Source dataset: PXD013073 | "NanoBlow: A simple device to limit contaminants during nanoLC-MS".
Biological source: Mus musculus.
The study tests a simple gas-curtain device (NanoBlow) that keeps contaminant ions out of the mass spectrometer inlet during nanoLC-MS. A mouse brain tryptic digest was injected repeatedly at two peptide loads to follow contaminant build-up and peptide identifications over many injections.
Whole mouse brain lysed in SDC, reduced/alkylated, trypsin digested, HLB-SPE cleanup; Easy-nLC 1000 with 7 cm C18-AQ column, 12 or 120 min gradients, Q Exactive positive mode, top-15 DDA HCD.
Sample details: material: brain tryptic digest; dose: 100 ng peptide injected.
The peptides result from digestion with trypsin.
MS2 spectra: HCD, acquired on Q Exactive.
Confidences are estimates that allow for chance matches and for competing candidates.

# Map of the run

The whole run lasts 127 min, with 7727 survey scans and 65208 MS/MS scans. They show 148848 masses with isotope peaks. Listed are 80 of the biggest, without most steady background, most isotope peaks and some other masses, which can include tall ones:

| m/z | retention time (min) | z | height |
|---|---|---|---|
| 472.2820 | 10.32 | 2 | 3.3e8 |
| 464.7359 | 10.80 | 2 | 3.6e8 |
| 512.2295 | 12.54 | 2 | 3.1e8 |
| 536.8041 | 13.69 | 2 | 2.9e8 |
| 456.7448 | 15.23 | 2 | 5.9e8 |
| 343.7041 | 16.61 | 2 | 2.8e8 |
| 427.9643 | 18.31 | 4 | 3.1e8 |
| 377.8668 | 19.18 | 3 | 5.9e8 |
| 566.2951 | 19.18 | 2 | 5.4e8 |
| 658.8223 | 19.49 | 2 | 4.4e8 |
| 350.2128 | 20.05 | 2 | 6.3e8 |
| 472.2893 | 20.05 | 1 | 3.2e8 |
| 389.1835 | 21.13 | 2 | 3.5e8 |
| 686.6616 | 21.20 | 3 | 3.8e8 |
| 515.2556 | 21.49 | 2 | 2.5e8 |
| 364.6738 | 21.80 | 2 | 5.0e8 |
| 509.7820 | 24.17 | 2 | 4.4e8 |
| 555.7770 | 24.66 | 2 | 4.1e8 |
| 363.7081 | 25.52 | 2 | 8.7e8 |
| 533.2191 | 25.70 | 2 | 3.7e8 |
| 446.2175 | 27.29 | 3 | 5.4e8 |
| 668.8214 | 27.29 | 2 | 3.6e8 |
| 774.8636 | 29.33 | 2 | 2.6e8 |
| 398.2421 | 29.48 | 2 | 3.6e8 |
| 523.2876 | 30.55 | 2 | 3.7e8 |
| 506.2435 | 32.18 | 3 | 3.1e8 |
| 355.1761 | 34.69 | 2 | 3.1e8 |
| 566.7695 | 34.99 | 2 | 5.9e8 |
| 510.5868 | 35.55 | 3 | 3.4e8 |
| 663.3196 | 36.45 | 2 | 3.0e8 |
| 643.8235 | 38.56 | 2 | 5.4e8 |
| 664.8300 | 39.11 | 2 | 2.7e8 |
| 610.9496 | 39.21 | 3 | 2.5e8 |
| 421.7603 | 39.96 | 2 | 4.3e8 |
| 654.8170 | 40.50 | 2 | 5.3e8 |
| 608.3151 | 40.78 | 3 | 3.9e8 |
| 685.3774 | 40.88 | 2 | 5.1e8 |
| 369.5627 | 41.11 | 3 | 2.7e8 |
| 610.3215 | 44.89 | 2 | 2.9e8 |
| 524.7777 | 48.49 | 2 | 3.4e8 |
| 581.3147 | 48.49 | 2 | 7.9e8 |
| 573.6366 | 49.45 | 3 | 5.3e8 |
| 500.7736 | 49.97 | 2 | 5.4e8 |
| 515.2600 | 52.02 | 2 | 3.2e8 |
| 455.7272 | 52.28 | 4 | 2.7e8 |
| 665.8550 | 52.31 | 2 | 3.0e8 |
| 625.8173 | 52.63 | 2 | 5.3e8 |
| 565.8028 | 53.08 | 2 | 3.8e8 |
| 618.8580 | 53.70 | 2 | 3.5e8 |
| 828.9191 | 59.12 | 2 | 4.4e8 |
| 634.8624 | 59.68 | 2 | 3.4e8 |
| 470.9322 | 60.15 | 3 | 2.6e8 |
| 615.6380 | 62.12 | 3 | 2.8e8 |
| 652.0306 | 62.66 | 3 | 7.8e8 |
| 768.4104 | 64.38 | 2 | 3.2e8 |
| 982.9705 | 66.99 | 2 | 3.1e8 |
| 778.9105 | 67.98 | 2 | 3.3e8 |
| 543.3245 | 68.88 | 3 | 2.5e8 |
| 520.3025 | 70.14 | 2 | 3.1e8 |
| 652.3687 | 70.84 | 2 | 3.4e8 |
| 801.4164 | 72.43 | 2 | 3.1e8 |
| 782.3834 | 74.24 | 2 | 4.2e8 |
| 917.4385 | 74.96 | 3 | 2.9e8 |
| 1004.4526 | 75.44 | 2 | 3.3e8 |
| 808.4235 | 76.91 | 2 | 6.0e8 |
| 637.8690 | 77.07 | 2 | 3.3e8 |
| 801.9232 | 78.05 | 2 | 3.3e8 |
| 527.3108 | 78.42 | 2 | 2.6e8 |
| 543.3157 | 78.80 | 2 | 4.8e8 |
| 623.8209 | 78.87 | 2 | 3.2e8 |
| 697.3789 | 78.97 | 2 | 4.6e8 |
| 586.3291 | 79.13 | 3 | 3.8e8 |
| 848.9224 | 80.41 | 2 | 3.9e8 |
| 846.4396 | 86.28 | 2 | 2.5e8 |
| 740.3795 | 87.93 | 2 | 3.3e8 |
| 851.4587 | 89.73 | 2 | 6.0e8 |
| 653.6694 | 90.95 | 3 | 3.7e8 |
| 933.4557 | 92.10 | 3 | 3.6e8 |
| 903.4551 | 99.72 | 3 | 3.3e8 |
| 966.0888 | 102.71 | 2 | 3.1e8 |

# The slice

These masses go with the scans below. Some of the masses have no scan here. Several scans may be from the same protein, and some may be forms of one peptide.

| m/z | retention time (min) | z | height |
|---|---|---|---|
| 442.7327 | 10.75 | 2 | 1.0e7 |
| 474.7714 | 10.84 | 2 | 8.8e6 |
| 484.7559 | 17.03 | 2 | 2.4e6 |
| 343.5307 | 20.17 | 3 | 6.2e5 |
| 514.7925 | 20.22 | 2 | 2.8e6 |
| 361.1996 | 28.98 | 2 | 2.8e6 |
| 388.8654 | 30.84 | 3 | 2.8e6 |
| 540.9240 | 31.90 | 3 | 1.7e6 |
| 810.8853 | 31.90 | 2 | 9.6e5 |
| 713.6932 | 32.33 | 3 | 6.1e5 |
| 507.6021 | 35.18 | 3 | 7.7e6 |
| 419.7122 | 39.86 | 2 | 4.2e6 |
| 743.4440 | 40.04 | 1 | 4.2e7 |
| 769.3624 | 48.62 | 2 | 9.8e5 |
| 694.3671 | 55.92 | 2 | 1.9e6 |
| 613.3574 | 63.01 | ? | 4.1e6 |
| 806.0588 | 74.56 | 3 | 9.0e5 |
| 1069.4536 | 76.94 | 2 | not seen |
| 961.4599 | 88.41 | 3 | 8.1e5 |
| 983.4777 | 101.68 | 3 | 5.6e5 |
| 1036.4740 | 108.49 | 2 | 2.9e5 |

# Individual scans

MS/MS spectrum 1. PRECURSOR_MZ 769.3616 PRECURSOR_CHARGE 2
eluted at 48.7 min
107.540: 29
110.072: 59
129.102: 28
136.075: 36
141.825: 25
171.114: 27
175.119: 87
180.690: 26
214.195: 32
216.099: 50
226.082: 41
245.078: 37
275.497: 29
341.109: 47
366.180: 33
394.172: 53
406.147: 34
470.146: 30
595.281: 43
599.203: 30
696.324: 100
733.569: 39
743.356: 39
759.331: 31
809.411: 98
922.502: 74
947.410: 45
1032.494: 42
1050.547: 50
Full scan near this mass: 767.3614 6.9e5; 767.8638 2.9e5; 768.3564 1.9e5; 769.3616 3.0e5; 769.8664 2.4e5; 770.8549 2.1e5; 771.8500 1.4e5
Peak labels: 696.324 -> y5, 809.411 -> y6, 175.119 -> y1, 922.502 -> y7, 1050.547 -> y8, 341.109 -> b3-H2O, 595.281 -> y4, 245.078 -> b2, 136.075 -> imm. Y, 599.203 -> b5-NH3, 470.146 -> b4-H2O
Sequence: EDNEQLLTQYER (99%)
Protein: C-Jun-amino-terminal kinase-interacting protein 3 (Mapk8ip3, Q9ESN9)

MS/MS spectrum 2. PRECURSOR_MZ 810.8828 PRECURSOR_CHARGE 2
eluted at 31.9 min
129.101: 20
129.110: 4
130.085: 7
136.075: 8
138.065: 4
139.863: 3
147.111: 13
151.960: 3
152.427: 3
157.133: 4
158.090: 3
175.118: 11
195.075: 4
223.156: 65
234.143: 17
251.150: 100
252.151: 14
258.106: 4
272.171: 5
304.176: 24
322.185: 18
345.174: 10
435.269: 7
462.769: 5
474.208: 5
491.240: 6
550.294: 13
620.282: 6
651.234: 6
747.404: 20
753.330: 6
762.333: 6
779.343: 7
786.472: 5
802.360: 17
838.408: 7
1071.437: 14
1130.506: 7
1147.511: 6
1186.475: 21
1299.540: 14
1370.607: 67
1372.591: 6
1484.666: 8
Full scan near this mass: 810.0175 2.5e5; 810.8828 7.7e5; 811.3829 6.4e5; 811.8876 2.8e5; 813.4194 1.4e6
Peak labels: 251.150 -> b2, 1370.607 -> y12, 223.156 -> a2, 304.176 -> b3-H2O, 1186.475 -> y10, 129.101 -> y1-H2O, 322.185 -> b3, 802.360 -> precursor-NH3 2+, 234.143 -> y2, 1071.437 -> y9, 147.111 -> y1, 550.294 -> b5, 345.174 -> y3-H2O, 136.075 -> imm. Y, 130.085 -> y1-NH3, 435.269 -> b4, 1130.506 -> b10, 838.408 -> b8, 491.240 -> y4, 620.282 -> y5, 258.106 -> int EQ
Sequence: HLAIDSSNYEQESK (99%)
Protein: Metabotropic glutamate receptor 3 (Grm3, Q9QYS2)

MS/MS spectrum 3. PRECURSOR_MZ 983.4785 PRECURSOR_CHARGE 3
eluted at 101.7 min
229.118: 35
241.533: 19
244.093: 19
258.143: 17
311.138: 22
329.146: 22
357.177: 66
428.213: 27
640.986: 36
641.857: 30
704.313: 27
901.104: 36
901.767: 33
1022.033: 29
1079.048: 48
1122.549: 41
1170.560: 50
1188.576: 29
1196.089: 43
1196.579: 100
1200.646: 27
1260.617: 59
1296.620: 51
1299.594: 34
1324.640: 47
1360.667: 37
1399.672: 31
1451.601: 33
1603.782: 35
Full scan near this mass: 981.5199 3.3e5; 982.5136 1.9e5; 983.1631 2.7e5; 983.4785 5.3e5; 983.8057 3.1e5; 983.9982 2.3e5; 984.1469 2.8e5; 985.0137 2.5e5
Peak labels: 1196.579 -> y22 2+, 357.177 -> b3, 1296.620 -> y24 2+, 1324.640 -> y12, 1360.667 -> y25 2+, 1603.782 -> y15, 229.118 -> b2, 1399.672 -> b13-NH3, 1022.033 -> y19 2+, 428.213 -> b4, 704.313 -> b6, 311.138 -> int EQA-H2O, 329.146 -> int EQA, 244.093 -> int AN(+0.98)G
Sequence: VEQAEFSDLNLVAHAN(+0.98)GGFSVDMEVLR (45%) or VEQAEFSDLNLVAHANGGFSVDMEVLR selected as M+1 (20%)
Protein: Synapsin-1 (Syn1, O88935), if the peptide is right

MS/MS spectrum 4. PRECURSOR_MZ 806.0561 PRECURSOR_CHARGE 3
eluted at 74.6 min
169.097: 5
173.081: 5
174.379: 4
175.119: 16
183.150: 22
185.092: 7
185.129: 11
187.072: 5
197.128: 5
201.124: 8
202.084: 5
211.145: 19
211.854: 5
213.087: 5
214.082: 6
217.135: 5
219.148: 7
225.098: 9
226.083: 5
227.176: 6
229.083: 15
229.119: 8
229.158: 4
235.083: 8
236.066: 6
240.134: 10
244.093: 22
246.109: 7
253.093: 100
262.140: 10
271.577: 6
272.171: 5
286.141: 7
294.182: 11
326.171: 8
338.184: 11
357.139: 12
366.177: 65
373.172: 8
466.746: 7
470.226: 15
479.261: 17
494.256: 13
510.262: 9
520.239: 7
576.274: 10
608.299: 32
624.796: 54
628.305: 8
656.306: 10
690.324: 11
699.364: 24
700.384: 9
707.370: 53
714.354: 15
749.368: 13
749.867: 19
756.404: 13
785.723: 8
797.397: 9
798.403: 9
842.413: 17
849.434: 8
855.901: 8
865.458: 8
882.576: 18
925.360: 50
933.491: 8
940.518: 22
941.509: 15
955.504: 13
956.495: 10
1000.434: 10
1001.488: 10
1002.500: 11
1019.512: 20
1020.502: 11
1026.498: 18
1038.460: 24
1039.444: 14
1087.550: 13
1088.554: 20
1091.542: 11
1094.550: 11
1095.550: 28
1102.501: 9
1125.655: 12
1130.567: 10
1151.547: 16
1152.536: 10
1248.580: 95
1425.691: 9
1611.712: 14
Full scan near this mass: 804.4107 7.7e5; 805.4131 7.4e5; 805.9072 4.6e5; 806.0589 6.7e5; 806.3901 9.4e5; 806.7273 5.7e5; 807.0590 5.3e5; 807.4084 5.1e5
Peak labels: 253.093 -> b2, 1248.580 -> y11, 366.177 -> b3, 624.796 -> y11 2+, 707.370 -> b6, 925.360 -> y8, 608.299 -> b5, 1038.460 -> y9, 183.150 -> int PL-CO, 1019.512 -> b10-H2O, 211.145 -> int PL, 479.261 -> b4, 1151.547 -> y10, 338.184 -> a3, 690.324 -> y12 2+, 576.274 -> y10 2+, 240.134 -> b4 2+, 262.140 -> y2, 510.262 -> b10-H2O 2+, 225.098 -> a2, 229.119 -> int EV, 373.172 -> y3-H2O, 201.124 -> int EV-CO, 235.083 -> b2-H2O, 466.746 -> b9-H2O 2+, 286.141 -> int IGD, 227.176 -> int II, 226.083 -> int QD(-18.01)
Sequence: DHIIEVVGSSMPLIGDHQD(-18.01)EDK (35%) or DHIIEVVGSSMPLIGD(-18.01)HQDEDK (35%) or DHIIEVVGSSMPLIGDHQDE(-18.01)DK (15%) or DHIIEVVGSSMPLIGDHQDED(-18.01)K (5%)
Protein: Synapsin-1 (Syn1, O88935)

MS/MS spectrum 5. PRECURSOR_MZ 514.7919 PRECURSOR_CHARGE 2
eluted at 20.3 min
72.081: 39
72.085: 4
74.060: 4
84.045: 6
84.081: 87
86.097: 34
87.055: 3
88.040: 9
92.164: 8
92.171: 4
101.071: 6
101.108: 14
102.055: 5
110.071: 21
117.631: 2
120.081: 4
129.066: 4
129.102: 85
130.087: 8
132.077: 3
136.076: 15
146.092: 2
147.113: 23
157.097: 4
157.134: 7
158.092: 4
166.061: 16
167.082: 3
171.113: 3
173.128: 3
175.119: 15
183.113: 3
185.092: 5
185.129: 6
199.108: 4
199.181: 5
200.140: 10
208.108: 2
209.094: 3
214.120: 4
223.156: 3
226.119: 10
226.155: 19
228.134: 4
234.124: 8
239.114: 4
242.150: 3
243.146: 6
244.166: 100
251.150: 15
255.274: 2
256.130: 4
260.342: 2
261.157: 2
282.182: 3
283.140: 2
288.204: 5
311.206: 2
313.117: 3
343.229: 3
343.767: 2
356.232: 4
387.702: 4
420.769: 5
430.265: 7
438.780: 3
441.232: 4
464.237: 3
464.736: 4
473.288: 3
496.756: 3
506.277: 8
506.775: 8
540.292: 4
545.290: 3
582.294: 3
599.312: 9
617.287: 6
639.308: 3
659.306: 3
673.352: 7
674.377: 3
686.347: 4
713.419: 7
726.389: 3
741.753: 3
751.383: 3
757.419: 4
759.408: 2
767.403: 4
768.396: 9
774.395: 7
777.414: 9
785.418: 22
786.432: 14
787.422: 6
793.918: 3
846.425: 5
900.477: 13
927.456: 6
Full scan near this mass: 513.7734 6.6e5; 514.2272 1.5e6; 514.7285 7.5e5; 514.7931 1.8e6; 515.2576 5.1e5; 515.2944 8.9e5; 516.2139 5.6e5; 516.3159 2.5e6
Peak labels: 244.166 -> y2, 84.081 -> imm. K-NH3, 129.102 -> y1-H2O, 72.081 -> imm. V, 86.097 -> imm. L/I, 147.113 -> y1, 785.418 -> b7, 226.155 -> y2-H2O, 101.108 -> a1, 786.432 -> y7, 900.477 -> y8, 226.119 -> b2-NH3, 599.312 -> b5, 768.396 -> b7-NH3, 88.040 -> imm. D, 506.775 -> precursor-NH3 2+ 13C, 506.277 -> precursor-NH3 2+, 130.087 -> y1-NH3, 430.265 -> y4, 673.352 -> y6, 101.071 -> imm. Q, 84.045 -> imm. Q-NH3, 243.146 -> b2, 356.232 -> b3, 757.419 -> a7, 767.403 -> b7-H2O, 686.347 -> b6, 545.290 -> y5, 87.055 -> imm. N, 582.294 -> b5-NH3, 343.229 -> y3
Sequence: KNIQDSVPK (99%)
Protein: Dynamin-1-like protein (Dnm1l, Q8K1M6)

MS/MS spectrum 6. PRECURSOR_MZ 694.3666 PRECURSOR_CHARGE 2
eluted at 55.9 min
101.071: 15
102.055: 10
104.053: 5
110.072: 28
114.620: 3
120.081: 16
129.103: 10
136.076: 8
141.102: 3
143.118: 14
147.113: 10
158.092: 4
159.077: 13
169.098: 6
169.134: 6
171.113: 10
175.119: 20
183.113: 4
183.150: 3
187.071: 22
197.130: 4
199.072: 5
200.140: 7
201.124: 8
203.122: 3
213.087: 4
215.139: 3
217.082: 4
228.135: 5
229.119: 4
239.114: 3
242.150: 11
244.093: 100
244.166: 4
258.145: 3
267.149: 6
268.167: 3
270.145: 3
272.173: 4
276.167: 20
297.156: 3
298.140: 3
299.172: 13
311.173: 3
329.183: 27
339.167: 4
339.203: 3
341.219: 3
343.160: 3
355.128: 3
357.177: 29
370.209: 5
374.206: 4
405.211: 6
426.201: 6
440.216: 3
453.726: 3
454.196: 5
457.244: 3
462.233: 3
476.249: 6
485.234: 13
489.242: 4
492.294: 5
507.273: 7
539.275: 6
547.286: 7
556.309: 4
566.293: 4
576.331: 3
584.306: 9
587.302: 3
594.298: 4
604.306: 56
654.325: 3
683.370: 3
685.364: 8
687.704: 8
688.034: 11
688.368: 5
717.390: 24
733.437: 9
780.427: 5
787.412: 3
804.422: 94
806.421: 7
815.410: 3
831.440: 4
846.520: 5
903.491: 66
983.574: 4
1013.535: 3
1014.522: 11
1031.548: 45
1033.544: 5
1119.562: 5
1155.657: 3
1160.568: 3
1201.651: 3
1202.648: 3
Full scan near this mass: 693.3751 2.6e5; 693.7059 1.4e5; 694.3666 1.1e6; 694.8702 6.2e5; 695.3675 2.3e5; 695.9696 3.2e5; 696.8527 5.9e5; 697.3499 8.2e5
Peak labels: 244.093 -> b3, 804.422 -> y8, 903.491 -> y9, 604.306 -> y6, 1031.548 -> y10, 357.177 -> b4, 329.183 -> a4, 717.390 -> y7, 187.071 -> b2, 276.167 -> y2, 175.119 -> y1, 101.071 -> imm. Q, 143.118 -> int GL-CO, 299.172 -> int GLQ, 485.234 -> b5, 159.077 -> a2, 1014.522 -> y10-NH3, 242.150 -> int LQ, 171.113 -> int GL, 102.055 -> imm. E, 584.306 -> b6, 201.124 -> int SL, 685.364 -> precursor-H2O 2+, 200.140 -> int QV-CO, 547.286 -> y5, 507.273 -> y10-H2O 2+, 476.249 -> y4, 405.211 -> y3, 228.135 -> int QV, 370.209 -> int AGLQ, 183.113 -> int SL-H2O, 339.167 -> b4-H2O, 556.309 -> a6, 566.293 -> b6-H2O, 158.092 -> y1-NH3, 1013.535 -> y10-H2O, 258.145 -> int SLG, 457.244 -> a5, 341.219 -> int LQV, 1202.648 -> y12 13C, 1201.651 -> y12
Sequence: DAGLQVSLGAAETR (99%)
Protein: G protein-regulated inducer of neurite outgrowth 1 (Gprin1, Q3UNH4)

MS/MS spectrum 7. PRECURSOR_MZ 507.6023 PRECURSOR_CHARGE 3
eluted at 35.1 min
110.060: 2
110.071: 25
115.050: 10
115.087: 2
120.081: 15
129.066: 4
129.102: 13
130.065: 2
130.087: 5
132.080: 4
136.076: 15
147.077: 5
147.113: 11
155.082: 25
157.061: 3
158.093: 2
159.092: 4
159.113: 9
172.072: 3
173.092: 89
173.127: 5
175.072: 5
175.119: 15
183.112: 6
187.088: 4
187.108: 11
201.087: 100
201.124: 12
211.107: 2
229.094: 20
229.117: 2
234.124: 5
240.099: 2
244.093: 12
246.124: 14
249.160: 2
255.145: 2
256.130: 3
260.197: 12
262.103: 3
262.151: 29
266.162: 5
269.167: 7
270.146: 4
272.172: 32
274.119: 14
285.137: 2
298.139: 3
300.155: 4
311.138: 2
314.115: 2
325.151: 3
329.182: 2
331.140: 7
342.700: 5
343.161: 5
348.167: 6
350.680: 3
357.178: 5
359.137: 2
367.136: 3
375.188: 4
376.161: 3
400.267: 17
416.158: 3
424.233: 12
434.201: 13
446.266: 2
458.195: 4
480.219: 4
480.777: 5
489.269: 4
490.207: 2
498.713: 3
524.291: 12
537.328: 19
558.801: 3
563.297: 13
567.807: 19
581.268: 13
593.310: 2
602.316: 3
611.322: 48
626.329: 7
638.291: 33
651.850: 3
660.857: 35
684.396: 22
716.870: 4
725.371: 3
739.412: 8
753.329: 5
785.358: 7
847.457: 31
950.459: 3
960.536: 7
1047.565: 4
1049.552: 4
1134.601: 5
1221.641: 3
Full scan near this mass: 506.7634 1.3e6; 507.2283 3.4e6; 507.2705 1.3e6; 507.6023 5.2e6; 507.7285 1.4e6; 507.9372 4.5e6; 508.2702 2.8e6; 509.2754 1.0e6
Peak labels: 201.087 -> b2, 173.092 -> a2, 611.322 -> y10 2+, 660.857 -> y11 2+, 272.172 -> y2, 847.457 -> y6, 110.071 -> imm. H, 684.396 -> y5, 537.328 -> y4, 567.807 -> y9 2+, 400.267 -> y3, 136.076 -> imm. Y, 175.119 -> y1, 120.081 -> imm. F, 201.124 -> int SI, 424.233 -> y6 2+, 244.093 -> int SSS-H2O, 524.291 -> y8 2+, 187.108 -> int VS, 159.113 -> int VS-CO, 960.536 -> y7, 269.167 -> y4 2+, 183.112 -> int SI-H2O, 1134.601 -> y9, 173.127 -> int SI-CO, 266.162 -> int HK, 480.777 -> y7 2+, 175.072 -> int SS, 147.077 -> int SS-CO, 342.700 -> y5 2+, 1047.565 -> y8, 300.155 -> b3, 716.870 -> y12-NH3 2+, 375.188 -> int SSSI, 262.103 -> int SSS, 651.850 -> y11-H2O 2+, 602.316 -> y10-H2O 2+, 1221.641 -> y10, 558.801 -> y9-H2O 2+, 157.061 -> int SS-H2O, 725.371 -> y12 2+, 229.117 -> int EV, 211.107 -> int EV-H2O, 285.137 -> int FH, 158.093 -> y1-NH3, 311.138 -> int YF, 255.145 -> y2-NH3
Sequence: AEVSSSIYFHKPR (99%)
Protein: G-protein coupled receptor 37-like 1 (Gpr37l1, Q99JG2)
Another precursor seems to contribute: GGNFGFGDSR, charge 2, m/z 507.23; its peaks: 115.050 -> b2, 229.094 -> b3, 262.151 -> y2, 376.161 -> b4, 434.201 -> y4, 581.268 -> y5, 638.291 -> y6, 785.358 -> y7

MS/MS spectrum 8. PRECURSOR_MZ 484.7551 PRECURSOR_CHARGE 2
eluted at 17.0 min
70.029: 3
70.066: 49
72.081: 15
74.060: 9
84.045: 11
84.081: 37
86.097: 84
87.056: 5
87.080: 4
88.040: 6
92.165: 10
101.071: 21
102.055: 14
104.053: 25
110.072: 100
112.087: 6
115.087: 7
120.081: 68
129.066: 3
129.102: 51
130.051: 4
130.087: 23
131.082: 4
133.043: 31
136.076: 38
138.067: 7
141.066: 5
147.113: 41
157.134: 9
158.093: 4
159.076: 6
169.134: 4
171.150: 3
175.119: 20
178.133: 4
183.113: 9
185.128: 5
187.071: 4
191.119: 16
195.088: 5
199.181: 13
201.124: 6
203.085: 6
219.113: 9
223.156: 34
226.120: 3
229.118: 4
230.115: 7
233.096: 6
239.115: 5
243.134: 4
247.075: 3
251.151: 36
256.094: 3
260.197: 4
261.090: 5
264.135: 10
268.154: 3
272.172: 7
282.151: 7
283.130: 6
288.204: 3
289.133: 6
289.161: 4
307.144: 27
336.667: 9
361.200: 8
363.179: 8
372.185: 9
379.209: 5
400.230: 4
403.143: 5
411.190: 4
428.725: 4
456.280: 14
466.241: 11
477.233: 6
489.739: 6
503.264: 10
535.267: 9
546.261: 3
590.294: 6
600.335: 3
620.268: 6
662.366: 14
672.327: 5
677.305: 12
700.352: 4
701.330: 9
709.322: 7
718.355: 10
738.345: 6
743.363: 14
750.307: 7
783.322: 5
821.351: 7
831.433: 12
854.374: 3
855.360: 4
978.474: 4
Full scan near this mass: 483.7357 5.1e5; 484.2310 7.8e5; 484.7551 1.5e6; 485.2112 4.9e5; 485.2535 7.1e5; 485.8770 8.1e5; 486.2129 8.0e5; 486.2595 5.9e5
Peak labels: 110.072 -> imm. H, 86.097 -> imm. L/I, 129.102 -> y1-H2O, 70.066 -> imm. P, 147.113 -> y1, 84.081 -> imm. K-NH3, 251.151 -> b2, 223.156 -> a2, 133.043 -> imm. C(cam), 307.144 -> y2, 130.087 -> y1-NH3, 101.071 -> imm. Q, 72.081 -> imm. V, 662.366 -> b6, 831.433 -> y7, 466.241 -> b4, 84.045 -> imm. Q-NH3, 503.264 -> y4, 718.355 -> y6, 701.330 -> y6-NH3, 361.200 -> b3-H2O, 282.151 -> b5 2+, 590.294 -> y5, 289.133 -> y2-H2O, 379.209 -> b3, 700.352 -> y6-H2O
Sequence: HLQSPVC(+57.02)K (99%)
Protein: N-terminal EF-hand calcium-binding protein 2 (Necab2, Q91ZP9)

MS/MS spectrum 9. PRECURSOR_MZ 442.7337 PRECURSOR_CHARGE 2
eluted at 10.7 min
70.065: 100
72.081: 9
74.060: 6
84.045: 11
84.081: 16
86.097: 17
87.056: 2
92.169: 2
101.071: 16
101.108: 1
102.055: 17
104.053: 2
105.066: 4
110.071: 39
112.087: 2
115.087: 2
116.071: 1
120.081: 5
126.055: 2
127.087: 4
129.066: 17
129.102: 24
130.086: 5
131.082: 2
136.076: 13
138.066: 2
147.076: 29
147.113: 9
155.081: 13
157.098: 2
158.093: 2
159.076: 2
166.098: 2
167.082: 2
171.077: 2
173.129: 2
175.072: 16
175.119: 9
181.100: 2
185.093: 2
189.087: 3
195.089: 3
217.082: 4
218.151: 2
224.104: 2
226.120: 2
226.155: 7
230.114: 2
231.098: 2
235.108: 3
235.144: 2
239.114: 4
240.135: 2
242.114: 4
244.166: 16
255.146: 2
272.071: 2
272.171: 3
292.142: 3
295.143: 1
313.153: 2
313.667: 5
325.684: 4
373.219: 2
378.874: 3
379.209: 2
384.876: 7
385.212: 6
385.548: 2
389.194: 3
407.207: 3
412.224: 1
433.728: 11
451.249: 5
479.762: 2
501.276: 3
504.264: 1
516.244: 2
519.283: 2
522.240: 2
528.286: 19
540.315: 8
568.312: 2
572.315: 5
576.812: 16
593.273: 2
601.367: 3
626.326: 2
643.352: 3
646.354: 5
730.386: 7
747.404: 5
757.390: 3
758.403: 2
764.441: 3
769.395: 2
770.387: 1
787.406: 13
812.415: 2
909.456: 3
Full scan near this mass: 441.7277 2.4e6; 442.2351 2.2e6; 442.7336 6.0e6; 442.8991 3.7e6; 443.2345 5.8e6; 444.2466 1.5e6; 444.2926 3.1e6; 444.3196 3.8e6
Peak labels: 70.065 -> imm. P, 101.071 -> imm. Q, 787.406 -> y8, 155.081 -> b2, 84.045 -> imm. Q-NH3, 433.728 -> precursor-H2O 2+, 175.119 -> y1, 730.386 -> y7, 74.060 -> imm. T, 313.667 -> y6-NH3 2+, 572.315 -> y5, 127.087 -> a2, 242.114 -> b3, 272.171 -> y2, 643.352 -> y6, 501.276 -> y4, 255.146 -> y2-NH3, 626.326 -> y6-NH3, 112.087 -> imm. R-NH3, 769.395 -> y8-H2O, 158.093 -> y1-NH3, 230.114 -> int SAA, 224.104 -> b3-H2O, 373.219 -> y3, 313.153 -> b4, 295.143 -> b4-H2O
Sequence: PGSAAQTPR (99%)
Protein: Dihydropyrimidinase-related protein 1 (Crmp1, Q6P1J1)

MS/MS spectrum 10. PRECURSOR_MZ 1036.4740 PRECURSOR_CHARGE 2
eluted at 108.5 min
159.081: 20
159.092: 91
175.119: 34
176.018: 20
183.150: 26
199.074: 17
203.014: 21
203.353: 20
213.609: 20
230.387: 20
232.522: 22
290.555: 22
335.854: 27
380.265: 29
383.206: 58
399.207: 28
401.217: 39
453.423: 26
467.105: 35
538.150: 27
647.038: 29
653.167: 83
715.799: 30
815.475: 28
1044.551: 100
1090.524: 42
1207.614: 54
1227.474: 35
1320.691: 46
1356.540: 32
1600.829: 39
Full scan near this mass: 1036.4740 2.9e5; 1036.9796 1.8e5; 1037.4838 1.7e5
Peak labels: 1044.551 -> y10, 653.167 -> b5, 1207.614 -> y11, 1320.691 -> y12, 467.105 -> b3, 175.119 -> y1, 399.207 -> int PMAV
Sequence: C(+39.99)YC(+57.02)ADVIYPMAVVATAER (40%)
Protein: mRNA export factor (Rae1, Q8C570), if the peptide is right

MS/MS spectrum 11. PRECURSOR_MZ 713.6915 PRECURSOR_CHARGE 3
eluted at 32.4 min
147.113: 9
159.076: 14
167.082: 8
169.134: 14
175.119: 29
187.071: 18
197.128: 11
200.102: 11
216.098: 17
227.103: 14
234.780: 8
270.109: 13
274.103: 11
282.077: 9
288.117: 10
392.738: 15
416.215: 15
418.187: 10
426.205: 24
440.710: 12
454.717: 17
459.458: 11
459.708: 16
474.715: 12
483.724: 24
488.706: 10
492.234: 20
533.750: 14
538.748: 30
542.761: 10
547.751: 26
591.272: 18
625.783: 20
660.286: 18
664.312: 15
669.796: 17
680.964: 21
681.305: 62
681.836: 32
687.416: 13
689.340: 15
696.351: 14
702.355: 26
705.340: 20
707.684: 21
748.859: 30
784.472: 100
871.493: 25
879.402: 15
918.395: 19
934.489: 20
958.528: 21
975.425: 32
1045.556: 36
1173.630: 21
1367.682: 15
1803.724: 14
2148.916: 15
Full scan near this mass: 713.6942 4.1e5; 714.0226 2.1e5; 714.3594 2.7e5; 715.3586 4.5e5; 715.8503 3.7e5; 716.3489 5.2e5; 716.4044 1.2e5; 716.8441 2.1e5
Peak labels: 784.472 -> y8, 1045.556 -> y11, 538.748 -> b11-H2O 2+, 175.119 -> y1, 547.751 -> b11 2+, 871.493 -> y9, 483.724 -> b10 2+, 707.684 -> precursor-H2O 3+, 958.528 -> y10, 1173.630 -> y12, 625.783 -> b13-H2O 2+, 187.071 -> b2, 591.272 -> b12 2+, 669.796 -> b14-NH3 2+, 216.098 -> int SQ, 879.402 -> b9, 392.738 -> y8 2+, 159.076 -> a2, 687.416 -> y7, 474.715 -> b10-H2O 2+, 274.103 -> b3
Sequence: DASPGR(+14.02)GSHSQSSSPGALTLGR (30%)
Protein: Synapsin-1 (Syn1, O88935), if the peptide is right

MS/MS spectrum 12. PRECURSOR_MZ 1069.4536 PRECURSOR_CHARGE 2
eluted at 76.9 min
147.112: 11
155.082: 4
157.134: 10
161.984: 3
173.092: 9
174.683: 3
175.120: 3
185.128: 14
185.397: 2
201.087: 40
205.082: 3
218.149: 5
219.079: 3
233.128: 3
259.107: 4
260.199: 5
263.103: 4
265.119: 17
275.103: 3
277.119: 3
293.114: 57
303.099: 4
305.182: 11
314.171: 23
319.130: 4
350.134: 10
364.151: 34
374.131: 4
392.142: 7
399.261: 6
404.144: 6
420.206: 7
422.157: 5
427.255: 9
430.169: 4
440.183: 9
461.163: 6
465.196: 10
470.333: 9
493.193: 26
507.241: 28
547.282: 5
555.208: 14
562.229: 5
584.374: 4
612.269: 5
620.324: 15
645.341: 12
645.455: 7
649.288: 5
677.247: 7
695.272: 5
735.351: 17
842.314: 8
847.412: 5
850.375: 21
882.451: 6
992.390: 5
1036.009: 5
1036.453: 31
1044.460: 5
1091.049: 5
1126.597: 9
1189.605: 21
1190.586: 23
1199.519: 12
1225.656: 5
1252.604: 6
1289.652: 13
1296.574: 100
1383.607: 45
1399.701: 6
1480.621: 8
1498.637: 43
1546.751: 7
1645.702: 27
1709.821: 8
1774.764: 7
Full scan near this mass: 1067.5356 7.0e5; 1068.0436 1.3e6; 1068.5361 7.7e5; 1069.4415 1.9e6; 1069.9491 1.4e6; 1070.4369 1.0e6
Peak labels: 1296.574 -> y11, 293.114 -> int EY, 1383.607 -> y12, 1498.637 -> y13, 201.087 -> b2, 364.151 -> b3, 1036.453 -> y9, 507.241 -> y5, 1645.702 -> y14, 493.193 -> b4, 850.375 -> y8, 265.119 -> int EY-CO, 735.351 -> y7, 620.324 -> y6, 555.208 -> int YEFD, 1199.519 -> y10, 147.112 -> y1, 305.182 -> y3, 350.134 -> int FDS, 465.196 -> a4, 440.183 -> int YEF, 173.092 -> a2, 1480.621 -> y13-H2O, 842.314 -> b7, 392.142 -> int EFD, 420.206 -> y4, 404.144 -> int EYE-H2O, 422.157 -> int EYE, 562.229 -> int PYWD, 218.149 -> y2, 259.107 -> int EF-H2O, 263.103 -> int FD, 275.103 -> int EY-H2O, 277.119 -> int EF
Sequence: AEYEFDSPYWDDISDSAK (99%)
Protein: Calcium/calmodulin-dependent protein kinase type 1D (Camk1d, Q8BW96) (or a close relative)

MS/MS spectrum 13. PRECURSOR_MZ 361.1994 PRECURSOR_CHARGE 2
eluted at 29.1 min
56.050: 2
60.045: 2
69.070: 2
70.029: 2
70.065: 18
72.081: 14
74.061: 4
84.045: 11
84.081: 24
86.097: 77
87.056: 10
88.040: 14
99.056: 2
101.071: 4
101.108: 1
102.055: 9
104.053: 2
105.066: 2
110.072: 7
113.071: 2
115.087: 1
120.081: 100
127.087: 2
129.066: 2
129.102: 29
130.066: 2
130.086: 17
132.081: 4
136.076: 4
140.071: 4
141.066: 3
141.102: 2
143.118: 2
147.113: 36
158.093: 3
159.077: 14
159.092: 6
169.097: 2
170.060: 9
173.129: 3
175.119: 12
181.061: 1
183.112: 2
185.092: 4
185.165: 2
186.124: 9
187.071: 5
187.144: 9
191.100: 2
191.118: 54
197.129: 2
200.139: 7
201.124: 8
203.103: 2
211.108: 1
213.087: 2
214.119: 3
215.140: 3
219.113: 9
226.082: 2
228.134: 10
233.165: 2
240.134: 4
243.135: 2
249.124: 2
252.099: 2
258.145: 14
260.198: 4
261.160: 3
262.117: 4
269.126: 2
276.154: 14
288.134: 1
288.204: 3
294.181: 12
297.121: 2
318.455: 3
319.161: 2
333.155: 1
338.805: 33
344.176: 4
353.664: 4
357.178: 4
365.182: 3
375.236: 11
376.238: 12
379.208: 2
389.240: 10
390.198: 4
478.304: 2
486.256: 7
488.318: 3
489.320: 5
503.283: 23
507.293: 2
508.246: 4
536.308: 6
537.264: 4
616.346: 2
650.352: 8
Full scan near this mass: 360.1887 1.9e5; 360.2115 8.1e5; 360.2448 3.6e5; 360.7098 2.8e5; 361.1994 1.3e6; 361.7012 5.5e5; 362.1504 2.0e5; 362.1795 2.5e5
Peak labels: 120.081 -> imm. F, 86.097 -> imm. L/I, 191.118 -> a2, 147.113 -> y1, 129.102 -> y1-H2O, 84.081 -> imm. K-NH3, 503.283 -> y5, 130.086 -> y1-NH3, 159.077 -> int GE-CO, 84.045 -> imm. E-H2O, 389.240 -> y3, 219.113 -> b2, 102.055 -> imm. E, 650.352 -> y6, 486.256 -> y5-NH3, 187.071 -> int GE, 357.178 -> int GGEI, 262.117 -> int FGG, 260.198 -> y2, 215.140 -> int EI-CO, 243.135 -> int EI, 101.108 -> imm. K, 333.155 -> b4
Sequence: AFGGEIK (90%)
Protein: Voltage-dependent calcium channel subunit alpha-2/delta-3 (Cacna2d3, Q9Z1L5)

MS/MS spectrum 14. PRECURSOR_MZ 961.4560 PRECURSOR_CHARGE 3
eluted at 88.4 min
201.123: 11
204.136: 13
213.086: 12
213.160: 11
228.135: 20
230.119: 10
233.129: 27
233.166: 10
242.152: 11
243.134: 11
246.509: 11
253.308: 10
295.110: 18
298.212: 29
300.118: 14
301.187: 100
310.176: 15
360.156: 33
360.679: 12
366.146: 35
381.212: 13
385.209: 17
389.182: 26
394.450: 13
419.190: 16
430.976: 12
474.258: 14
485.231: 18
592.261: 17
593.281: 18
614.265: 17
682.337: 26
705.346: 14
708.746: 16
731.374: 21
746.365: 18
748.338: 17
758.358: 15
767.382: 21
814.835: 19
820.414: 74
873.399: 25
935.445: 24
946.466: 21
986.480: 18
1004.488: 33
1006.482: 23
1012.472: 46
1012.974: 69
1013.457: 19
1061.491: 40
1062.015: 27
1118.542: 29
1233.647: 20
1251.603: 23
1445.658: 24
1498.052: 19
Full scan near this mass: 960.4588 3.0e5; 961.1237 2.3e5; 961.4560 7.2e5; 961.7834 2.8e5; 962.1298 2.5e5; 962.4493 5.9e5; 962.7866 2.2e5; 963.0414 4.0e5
Peak labels: 301.187 -> y3, 1061.491 -> y13, 1004.488 -> b9, 298.212 -> b3, 731.374 -> y9, 986.480 -> b9-H2O, 204.136 -> y2
Sequence: LAILEDYADPFDVQETGEGSGGTSGAPGK selected as M+1 (55%)
Protein: Src homology 2 domain containing F (Shf, A2AQ87), if the peptide is right

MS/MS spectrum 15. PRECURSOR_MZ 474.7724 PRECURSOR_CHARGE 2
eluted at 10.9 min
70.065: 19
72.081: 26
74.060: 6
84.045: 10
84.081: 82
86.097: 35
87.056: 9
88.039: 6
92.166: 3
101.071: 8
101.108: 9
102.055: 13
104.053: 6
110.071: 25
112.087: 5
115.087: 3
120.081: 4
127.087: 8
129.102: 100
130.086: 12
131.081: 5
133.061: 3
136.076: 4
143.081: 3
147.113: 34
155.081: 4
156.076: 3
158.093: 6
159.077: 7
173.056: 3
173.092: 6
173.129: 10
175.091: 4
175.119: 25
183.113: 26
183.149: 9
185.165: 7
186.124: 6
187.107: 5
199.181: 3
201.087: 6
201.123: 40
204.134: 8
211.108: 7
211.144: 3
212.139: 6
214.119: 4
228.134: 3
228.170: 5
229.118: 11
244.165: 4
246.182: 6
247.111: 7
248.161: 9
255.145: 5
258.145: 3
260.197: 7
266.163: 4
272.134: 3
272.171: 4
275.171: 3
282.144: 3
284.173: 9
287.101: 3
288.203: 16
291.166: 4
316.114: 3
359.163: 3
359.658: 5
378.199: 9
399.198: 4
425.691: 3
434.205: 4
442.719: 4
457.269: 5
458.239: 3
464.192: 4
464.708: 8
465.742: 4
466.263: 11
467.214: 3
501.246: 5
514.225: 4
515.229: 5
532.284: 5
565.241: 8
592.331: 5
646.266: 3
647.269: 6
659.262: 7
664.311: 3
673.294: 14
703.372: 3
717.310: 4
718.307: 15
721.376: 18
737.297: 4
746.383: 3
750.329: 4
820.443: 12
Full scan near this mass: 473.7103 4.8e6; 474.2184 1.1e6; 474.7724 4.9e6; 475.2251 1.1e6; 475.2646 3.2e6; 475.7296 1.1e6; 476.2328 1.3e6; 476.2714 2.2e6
Peak labels: 129.102 -> y1-H2O, 84.081 -> imm. K-NH3, 86.097 -> imm. L/I, 147.113 -> y1, 72.081 -> imm. V, 721.376 -> y7, 102.055 -> imm. E, 130.086 -> y1-NH3, 820.443 -> y8, 466.263 -> precursor-NH3 2+, 84.045 -> imm. E-H2O, 101.108 -> a1, 378.199 -> y4, 204.134 -> y2, 74.060 -> imm. T, 186.124 -> y2-H2O, 592.331 -> y6, 228.170 -> b2, 187.107 -> y2-NH3, 291.166 -> y3, 211.144 -> b2-NH3
Sequence: KVETISSGK (99%)
Protein: G protein-regulated inducer of neurite outgrowth 1 (Gprin1, Q3UNH4)

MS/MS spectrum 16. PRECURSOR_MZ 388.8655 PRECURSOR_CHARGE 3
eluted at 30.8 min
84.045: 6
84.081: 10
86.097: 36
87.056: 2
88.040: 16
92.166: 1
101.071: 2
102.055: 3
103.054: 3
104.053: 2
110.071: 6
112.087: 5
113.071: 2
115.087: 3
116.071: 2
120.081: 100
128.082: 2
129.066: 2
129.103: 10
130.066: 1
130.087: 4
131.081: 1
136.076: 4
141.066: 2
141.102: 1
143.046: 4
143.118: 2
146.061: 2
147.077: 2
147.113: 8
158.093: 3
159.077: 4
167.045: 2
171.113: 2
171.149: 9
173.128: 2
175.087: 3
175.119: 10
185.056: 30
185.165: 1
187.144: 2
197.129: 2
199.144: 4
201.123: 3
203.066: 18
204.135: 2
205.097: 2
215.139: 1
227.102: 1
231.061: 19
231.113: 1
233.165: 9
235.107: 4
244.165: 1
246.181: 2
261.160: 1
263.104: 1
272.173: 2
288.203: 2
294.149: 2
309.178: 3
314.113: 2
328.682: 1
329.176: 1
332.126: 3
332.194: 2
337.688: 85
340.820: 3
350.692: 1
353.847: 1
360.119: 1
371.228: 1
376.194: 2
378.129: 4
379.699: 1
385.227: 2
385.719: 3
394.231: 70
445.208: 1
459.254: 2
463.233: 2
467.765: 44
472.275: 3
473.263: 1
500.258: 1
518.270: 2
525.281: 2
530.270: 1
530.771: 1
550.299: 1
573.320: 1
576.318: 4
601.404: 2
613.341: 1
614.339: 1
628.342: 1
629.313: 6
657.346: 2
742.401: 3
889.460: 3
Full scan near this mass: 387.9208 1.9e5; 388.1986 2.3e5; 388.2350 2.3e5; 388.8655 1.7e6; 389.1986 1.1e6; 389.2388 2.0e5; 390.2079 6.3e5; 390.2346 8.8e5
Peak labels: 120.081 -> imm. F, 86.097 -> imm. L/I, 88.040 -> a1, 84.081 -> imm. K-NH3, 129.103 -> y1-H2O, 147.113 -> y1, 84.045 -> imm. E-H2O, 629.313 -> b5, 112.087 -> imm. R-NH3, 130.087 -> y1-NH3, 235.107 -> a2, 742.401 -> b6, 102.055 -> imm. E, 525.281 -> y8 2+, 376.194 -> b3, 104.053 -> imm. M, 518.270 -> y4-H2O, 445.208 -> b7 2+, 130.066 -> y2-NH3 2+, 263.104 -> b2
Sequence: DFIRN(-17.03)LM(+15.99)EK (45%)
Protein: Calcium/calmodulin-dependent protein kinase type 1D (Camk1d, Q8BW96), if the peptide is right

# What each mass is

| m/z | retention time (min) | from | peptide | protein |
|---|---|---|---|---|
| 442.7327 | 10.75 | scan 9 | PGSAAQTPR | Crmp1 |
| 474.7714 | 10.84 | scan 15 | KVETISSGK | Gprin1 |
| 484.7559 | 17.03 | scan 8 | HLQSPVC(+57.02)K | Necab2 |
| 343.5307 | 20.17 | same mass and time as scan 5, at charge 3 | KNIQDSVPK | Dnm1l |
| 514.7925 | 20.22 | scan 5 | KNIQDSVPK | Dnm1l |
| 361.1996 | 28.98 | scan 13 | AFGGEIK | Cacna2d3 |
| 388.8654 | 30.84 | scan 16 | DFIRN(-17.03)LM(+15.99)EK (only a guess) | Camk1d, if the peptide is right |
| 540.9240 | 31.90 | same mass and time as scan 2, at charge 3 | HLAIDSSNYEQESK | Grm3 |
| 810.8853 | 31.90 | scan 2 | HLAIDSSNYEQESK | Grm3 |
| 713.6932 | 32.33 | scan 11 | DASPGR(+14.02)GSHSQSSSPGALTLGR (only a guess) | Syn1, if the peptide is right |
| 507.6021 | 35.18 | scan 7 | AEVSSSIYFHKPR | Gpr37l1 |
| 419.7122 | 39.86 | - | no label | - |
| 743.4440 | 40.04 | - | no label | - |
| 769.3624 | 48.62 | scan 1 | EDNEQLLTQYER | Mapk8ip3 |
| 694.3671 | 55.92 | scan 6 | DAGLQVSLGAAETR | Gprin1 |
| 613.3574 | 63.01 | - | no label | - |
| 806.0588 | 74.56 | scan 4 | DHIIEVVGSSMPLIGDHQD(-18.01)EDK (site uncertain) | Syn1 |
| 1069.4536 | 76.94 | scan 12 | AEYEFDSPYWDDISDSAK | Camk1d (or a close relative) |
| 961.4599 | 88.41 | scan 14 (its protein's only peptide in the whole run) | LAILEDYADPFDVQETGEGSGGTSGAPGK selected as M+1 (uncertain) | Shf, if the peptide is right (rests on one peptide) |
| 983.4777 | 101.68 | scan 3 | VEQAEFSDLNLVAHAN(+0.98)GGFSVDMEVLR (only a guess) | Syn1, if the peptide is right |
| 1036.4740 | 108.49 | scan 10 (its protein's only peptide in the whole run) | C(+39.99)YC(+57.02)ADVIYPMAVVATAER (only a guess) | Rae1, if the peptide is right (rests on one peptide) |

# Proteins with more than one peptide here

- Scans 6 and 15: 2 peptides of G protein-regulated inducer of neurite outgrowth 1 (Gprin1, Q3UNH4). These scans cover residues 193-201 and 774-787 of its 932 residues.